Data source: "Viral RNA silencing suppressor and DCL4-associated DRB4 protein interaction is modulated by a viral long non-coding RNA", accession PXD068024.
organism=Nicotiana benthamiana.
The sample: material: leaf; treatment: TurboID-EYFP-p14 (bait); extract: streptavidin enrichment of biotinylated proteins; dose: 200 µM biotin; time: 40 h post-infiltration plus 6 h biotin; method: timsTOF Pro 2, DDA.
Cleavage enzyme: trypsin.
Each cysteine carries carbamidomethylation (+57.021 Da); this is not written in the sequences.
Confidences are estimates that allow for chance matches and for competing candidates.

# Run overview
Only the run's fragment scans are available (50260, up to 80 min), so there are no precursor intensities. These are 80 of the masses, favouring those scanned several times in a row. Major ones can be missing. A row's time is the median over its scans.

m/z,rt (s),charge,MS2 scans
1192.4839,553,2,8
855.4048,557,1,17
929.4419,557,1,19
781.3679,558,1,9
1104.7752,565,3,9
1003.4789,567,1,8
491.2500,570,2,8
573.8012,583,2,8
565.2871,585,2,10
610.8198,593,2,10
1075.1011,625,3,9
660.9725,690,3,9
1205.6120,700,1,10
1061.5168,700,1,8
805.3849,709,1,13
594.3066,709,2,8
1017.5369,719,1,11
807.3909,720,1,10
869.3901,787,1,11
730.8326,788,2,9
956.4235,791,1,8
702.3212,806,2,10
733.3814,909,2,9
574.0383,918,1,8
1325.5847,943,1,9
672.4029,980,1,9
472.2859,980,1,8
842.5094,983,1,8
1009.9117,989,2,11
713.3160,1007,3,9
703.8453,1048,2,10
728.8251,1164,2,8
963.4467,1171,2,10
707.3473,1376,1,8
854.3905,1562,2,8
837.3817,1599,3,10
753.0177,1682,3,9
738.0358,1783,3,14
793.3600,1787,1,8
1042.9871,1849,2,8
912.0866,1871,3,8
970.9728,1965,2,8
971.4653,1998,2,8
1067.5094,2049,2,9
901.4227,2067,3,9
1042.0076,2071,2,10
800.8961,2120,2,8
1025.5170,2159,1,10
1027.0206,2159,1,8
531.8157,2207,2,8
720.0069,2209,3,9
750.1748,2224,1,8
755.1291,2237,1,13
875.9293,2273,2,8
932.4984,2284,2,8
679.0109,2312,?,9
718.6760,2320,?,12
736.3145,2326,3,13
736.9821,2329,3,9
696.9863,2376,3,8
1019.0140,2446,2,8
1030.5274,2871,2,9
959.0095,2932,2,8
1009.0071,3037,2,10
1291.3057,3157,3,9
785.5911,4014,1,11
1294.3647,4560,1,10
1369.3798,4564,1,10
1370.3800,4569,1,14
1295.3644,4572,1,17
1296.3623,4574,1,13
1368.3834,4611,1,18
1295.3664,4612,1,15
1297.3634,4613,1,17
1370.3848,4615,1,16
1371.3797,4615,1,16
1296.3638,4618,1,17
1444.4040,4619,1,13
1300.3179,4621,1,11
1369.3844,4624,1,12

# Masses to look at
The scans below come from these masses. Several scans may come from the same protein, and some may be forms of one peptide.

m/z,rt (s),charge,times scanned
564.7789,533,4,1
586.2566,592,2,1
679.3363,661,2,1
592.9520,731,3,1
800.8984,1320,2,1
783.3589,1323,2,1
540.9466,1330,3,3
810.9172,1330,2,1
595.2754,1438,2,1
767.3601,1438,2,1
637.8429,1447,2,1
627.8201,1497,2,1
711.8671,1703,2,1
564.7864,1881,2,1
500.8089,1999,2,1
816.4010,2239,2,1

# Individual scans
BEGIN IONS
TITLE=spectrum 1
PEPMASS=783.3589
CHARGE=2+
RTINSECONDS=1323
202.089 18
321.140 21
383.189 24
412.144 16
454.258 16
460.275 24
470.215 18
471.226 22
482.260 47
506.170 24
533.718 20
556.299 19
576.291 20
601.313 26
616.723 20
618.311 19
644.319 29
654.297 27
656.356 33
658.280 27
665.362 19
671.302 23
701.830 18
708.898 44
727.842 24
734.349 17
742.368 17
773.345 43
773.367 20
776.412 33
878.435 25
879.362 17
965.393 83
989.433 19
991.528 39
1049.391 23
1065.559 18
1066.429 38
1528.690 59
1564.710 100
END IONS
Ions assigned: no ion series assigned
Proposed peptide: unidentified

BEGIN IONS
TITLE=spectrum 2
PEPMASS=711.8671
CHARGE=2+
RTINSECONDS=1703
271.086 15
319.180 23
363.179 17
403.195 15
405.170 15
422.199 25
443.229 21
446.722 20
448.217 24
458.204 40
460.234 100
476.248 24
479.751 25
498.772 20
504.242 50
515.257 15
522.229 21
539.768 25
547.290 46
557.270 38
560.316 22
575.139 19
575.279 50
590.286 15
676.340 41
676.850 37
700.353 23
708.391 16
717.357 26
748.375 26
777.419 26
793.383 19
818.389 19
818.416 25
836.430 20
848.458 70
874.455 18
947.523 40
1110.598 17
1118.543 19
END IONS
Ions assigned: 460.234 y4, 777.419 y7, 848.458 y8, 947.523 y9, 1110.598 y10, 676.340 y13^2, 575.279 b6, 717.357 b8, 547.290 y10-NH3^2, 458.204 b5-H2O, 557.270 b6-H2O
Proposed peptide: APGSYVAAFVPESK
Estimated confidence: confident, 99%

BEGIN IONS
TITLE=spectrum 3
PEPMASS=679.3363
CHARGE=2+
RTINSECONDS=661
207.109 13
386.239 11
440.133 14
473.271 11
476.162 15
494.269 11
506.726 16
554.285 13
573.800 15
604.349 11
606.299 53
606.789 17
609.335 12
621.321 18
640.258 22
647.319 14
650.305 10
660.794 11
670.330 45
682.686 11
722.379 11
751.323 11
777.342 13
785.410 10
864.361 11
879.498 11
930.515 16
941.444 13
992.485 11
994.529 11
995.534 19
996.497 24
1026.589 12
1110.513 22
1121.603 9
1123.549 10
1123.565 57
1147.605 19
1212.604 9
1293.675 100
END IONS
Ions assigned: 494.269 y4, 879.498 y8, 994.529 y9, 1123.565 y10, 751.323 b7, 1110.513 b10, 207.109 a2, 670.330 parent-H2O^2, 386.239 internal GSKL
Proposed peptide: FSEDGSKLM(ox)VTK
Estimated confidence: fairly confident, 90%

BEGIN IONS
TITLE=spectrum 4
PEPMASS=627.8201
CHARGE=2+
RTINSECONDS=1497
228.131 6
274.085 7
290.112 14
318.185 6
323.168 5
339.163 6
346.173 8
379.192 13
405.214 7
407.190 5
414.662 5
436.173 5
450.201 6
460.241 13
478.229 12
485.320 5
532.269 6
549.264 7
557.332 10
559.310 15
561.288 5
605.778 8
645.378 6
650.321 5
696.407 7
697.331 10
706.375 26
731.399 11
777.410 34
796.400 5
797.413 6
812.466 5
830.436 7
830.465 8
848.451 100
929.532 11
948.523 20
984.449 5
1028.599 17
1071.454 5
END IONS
Against scan 2, the neutral mass is about 168.09 Da lighter. Recurring here: scan 2's y4, y7 and y8. Shifted by that mass: that scan's b6 to 407.190 (b4 here), b8 to 549.264 (b6 here).
Ions assigned: 460.241 y4, 559.310 y5, 706.375 y6, 777.410 y7, 848.451 y8, 407.190 b4, 478.229 b5, 549.264 b6, 830.436 y8-H2O, 290.112 b3-H2O, 405.214 internal YVAA
Proposed peptide: GSYVAAFVPESK
Estimated confidence: fairly confident, 90%

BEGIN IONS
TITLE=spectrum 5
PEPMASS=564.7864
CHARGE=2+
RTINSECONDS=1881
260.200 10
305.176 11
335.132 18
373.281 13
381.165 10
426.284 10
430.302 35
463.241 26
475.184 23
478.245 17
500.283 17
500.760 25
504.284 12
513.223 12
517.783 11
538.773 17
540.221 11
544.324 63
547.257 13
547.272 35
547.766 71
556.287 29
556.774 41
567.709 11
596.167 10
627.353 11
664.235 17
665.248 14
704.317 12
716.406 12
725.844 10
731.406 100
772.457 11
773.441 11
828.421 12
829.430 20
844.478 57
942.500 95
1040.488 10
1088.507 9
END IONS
Ions assigned: 260.200 y2, 373.281 y3, 430.302 y4, 731.406 y6, 942.500 y8, 828.421 y7-NH3, 463.241 y8-NH3^2
Proposed peptide: EGPNWDGLLK
Estimated confidence: confident, 99%

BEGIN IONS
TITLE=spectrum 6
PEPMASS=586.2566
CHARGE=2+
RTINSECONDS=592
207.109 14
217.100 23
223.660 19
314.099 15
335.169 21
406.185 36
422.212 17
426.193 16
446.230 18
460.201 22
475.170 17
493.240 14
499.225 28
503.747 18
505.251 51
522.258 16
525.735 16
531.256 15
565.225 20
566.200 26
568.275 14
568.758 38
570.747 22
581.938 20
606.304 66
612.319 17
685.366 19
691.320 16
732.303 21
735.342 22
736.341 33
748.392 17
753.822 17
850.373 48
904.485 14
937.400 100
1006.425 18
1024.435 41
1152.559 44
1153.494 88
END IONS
Ions assigned: 406.185 y3, 505.251 y4, 606.304 y5, 735.342 y6, 850.373 y7, 937.400 y8, 1024.435 y9, 566.200 b5, 460.201 y8-H2O^2, 1006.425 y9-H2O, 217.100 b2-H2O, 207.109 a2
Proposed peptide: FSSDETVACR
Estimated confidence: confident, 99%

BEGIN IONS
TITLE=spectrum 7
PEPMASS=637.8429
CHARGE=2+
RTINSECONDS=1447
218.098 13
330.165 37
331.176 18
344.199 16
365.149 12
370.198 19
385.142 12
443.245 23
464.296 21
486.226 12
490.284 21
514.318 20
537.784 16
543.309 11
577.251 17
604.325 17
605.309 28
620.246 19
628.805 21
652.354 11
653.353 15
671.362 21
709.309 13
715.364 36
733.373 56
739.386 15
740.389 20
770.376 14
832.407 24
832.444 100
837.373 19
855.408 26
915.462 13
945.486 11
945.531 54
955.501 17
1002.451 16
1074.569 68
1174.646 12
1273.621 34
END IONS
Ions assigned: 490.284 y4, 604.325 y5, 733.373 y6, 832.444 y7, 945.531 y8, 1074.569 y9, 537.784 y9^2, 330.165 b3, 443.245 b4, 671.362 b6, 715.364 y6-H2O, 653.353 b6-H2O
Proposed peptide: TVELVENLETK
Estimated confidence: confident, 99%

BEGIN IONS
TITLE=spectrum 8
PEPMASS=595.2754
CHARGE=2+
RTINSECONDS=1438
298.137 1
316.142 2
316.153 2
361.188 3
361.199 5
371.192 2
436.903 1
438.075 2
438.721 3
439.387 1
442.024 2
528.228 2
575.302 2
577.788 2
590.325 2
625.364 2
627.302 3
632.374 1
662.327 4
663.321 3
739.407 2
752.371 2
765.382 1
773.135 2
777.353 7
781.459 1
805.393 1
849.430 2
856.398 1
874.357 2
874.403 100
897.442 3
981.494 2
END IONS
Ions assigned: no ion series assigned
Proposed peptide: no peptide assigned

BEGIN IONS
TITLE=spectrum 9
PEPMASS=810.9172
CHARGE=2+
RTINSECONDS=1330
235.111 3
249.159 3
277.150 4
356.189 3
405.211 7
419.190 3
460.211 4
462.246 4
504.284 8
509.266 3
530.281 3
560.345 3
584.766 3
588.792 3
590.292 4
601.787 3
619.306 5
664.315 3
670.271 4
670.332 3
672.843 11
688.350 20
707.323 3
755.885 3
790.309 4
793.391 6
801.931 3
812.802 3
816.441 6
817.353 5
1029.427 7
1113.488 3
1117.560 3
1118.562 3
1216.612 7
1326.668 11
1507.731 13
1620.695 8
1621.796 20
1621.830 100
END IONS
Ions assigned: 688.350 y6, 816.441 y7, 1117.560 y9, 1216.612 y10, 672.843 y11^2, 1507.731 y12, 277.150 b2, 405.211 b3, 504.284 b4, 619.306 b5, 670.332 y6-H2O, 1326.668 y11-H2O, 249.159 a2, 1118.562 y9 13C
Proposed peptide: LYQVDWKPESVEK
Estimated confidence: confident, 99%

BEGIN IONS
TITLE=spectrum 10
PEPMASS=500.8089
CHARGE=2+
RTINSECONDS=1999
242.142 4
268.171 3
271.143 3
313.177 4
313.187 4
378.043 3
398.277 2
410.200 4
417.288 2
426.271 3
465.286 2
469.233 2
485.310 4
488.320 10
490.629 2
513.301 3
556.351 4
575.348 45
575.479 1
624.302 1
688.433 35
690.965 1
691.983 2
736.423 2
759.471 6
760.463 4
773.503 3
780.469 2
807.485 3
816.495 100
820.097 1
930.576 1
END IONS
Ions assigned: 488.320 y4, 575.348 y5, 688.433 y6, 759.471 y7, 816.495 y8, 465.286 y9^2, 313.187 b4, 426.271 b5, 513.301 b6, 398.277 a5, 485.310 a6
Proposed peptide: ALGAISSLIR
Estimated confidence: confident, 99%

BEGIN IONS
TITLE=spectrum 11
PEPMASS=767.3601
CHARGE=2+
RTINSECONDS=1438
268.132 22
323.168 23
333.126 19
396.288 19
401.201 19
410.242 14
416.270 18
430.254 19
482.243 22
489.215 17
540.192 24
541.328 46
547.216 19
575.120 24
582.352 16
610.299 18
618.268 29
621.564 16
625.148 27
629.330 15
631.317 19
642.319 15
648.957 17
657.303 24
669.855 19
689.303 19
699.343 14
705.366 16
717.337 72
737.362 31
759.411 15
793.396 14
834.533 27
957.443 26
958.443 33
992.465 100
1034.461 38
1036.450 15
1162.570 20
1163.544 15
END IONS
Ions assigned: 717.337 y6, 1034.461 y9, 401.201 b4
Proposed peptide: AELSVTSEWSPDGR
Estimated confidence: tentative, 60%
Alternatives: something else - tentative, 40%

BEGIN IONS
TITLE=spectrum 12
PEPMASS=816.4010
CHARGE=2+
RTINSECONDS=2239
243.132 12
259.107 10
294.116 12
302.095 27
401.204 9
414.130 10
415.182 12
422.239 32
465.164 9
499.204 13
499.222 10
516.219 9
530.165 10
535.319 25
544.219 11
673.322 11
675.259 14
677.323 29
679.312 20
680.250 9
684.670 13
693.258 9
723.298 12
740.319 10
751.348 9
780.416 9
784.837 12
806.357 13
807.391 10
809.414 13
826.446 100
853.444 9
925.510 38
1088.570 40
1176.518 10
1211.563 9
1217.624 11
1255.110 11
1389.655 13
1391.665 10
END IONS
Ions assigned: 422.239 y3, 535.319 y4, 826.446 y6, 925.510 y7, 1088.570 y8, 1217.624 y9, 1389.655 y11, 243.132 b2, 415.182 b4, 544.219 b5, 806.357 b7, 809.414 y6-NH3, 751.348 y12-NH3^2, 807.391 parent-H2O^2, 302.095 internal EN(deam)G
Proposed peptide: IEN(deam)GEYVYQLFQK
Estimated confidence: fairly confident, 95%

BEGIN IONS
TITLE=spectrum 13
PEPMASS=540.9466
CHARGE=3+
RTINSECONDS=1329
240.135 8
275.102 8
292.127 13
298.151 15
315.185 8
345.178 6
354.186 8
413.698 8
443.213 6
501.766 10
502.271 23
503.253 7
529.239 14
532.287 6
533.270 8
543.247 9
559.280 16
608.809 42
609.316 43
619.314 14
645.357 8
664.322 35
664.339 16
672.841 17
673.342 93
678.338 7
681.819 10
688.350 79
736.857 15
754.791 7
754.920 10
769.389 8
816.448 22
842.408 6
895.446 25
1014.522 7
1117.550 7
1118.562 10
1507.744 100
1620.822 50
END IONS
The same neutral mass as scan 9, at another charge and at about the same time. Shared peaks include scan 9's b5, y6, y7, y9, y11^2 and y12.
Ions assigned: 688.350 y6, 816.448 y7, 501.766 y8^2, 1117.550 y9, 559.280 y9^2, 608.809 y10^2, 672.841 y11^2, 1507.744 y12, 503.253 y12^3, 619.314 b5, 673.342 b11^2, 664.322 y11-NH3^2, 664.339 b11-H2O^2, 1620.822 parent, 292.127 internal YQ, 529.239 internal QVDW, 609.316 y10^2 13C
Proposed peptide: LYQVDWKPESVEK
Estimated confidence: confident, 99%

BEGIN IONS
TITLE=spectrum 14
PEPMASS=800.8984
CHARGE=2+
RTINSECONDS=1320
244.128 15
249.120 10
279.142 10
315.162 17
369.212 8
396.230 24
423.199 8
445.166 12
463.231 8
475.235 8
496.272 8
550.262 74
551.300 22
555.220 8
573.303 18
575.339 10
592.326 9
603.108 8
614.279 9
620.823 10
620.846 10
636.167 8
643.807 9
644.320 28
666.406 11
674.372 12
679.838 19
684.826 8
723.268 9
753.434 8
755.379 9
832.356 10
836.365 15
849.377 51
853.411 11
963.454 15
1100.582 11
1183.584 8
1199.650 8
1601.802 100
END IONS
Ions assigned: 550.262 y4, 849.377 y7, 244.128 b2, 315.162 b3, 832.356 y7-NH3
Proposed peptide: DKAPNLLPSDPYDR
Estimated confidence: fairly confident, 90%

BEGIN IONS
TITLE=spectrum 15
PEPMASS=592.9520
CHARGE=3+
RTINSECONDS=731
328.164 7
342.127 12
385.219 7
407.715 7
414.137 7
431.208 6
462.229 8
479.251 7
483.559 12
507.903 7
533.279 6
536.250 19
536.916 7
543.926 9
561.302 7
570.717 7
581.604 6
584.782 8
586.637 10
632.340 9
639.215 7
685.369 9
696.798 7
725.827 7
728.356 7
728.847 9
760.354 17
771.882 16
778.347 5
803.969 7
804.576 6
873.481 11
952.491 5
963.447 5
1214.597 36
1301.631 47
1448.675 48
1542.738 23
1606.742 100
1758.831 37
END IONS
Ions assigned: 561.302 y4, 632.340 y5, 873.481 y8, 1214.597 y11, 1301.631 y12, 1448.675 y13, 760.354 y14^2, 1606.742 y15, 536.250 y15^3, 685.369 y6-H2O, 1542.738 y15-CH4SO, 728.356 b15-H2O^2, 728.847 b15-NH3^2
Proposed peptide: GISAM(ox)SPEDLGAAKEER
Estimated confidence: confident, 99%

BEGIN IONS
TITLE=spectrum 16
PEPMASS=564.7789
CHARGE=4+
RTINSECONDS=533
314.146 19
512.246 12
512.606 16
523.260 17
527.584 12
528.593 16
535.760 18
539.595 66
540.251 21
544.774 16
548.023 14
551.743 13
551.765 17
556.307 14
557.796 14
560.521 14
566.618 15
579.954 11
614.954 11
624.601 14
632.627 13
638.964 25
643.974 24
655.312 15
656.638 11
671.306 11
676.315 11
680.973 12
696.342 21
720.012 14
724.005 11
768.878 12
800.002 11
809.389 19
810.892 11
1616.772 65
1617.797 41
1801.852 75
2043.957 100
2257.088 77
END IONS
Ions assigned: no ion series assigned
Proposed peptide: no peptide assigned

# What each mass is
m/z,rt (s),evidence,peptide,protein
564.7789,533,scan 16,unlabelled,-
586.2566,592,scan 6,FSSDETVACR,Uncharacterized protein LOC107819466 (A0AC58TID6)
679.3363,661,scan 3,FSEDGSKLM(ox)VTK,Uncharacterized protein LOC107819466 (A0AC58TID6)
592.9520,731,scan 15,GISAM(ox)SPEDLGAAKEER,Uncharacterized protein LOC104231263 isoform X1 (A0A1U7X7S8)
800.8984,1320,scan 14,DKAPNLLPSDPYDR,Probable glutathione S-transferase (Q03666)
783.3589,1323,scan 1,unlabelled,-
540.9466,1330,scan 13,LYQVDWKPESVEK,Uncharacterized protein LOC107819466 (A0AC58TID6)
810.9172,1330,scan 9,LYQVDWKPESVEK,Uncharacterized protein LOC107819466 (A0AC58TID6)
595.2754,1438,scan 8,unlabelled,-
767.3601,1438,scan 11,AELSVTSEWSPDGR (uncertain),"Uncharacterized protein LOC107819466 (A0AC58TID6), if the peptide is right"
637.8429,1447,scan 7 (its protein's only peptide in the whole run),TVELVENLETK,Zinc finger protein 385B-like (A0A1U7XXL0) (rests on one peptide)
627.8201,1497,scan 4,GSYVAAFVPESK,Uncharacterized protein LOC107819466 (A0AC58TID6)
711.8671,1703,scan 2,APGSYVAAFVPESK,Uncharacterized protein LOC107819466 (A0AC58TID6)
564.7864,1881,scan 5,EGPNWDGLLK,Uncharacterized protein LOC104231263 isoform X1 (A0A1U7X7S8)
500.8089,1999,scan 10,ALGAISSLIR,Uncharacterized protein LOC104231263 isoform X1 (A0A1U7X7S8)
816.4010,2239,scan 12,IEN(deam)GEYVYQLFQK,Uncharacterized protein LOC107819466 (A0AC58TID6)

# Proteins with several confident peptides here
- Scans 2, 3, 4, 6, 9, 12 and 13: 6 peptides of Uncharacterized protein LOC107819466 (LOC107819466, A0AC58TID6, Nicotiana tabacum). These scans cover residues 47-58, 113-125, 137-146, 181-194 and 407-419 of its 527 residues. Scan 11 may belong here too.
- Scans 5, 10 and 15: 3 peptides of Uncharacterized protein LOC104231263 isoform X1 (LOC104231263, A0A1U7X7S8, Nicotiana sylvestris). These scans cover residues 4-13, 216-225 and 337-353 of its 433 residues.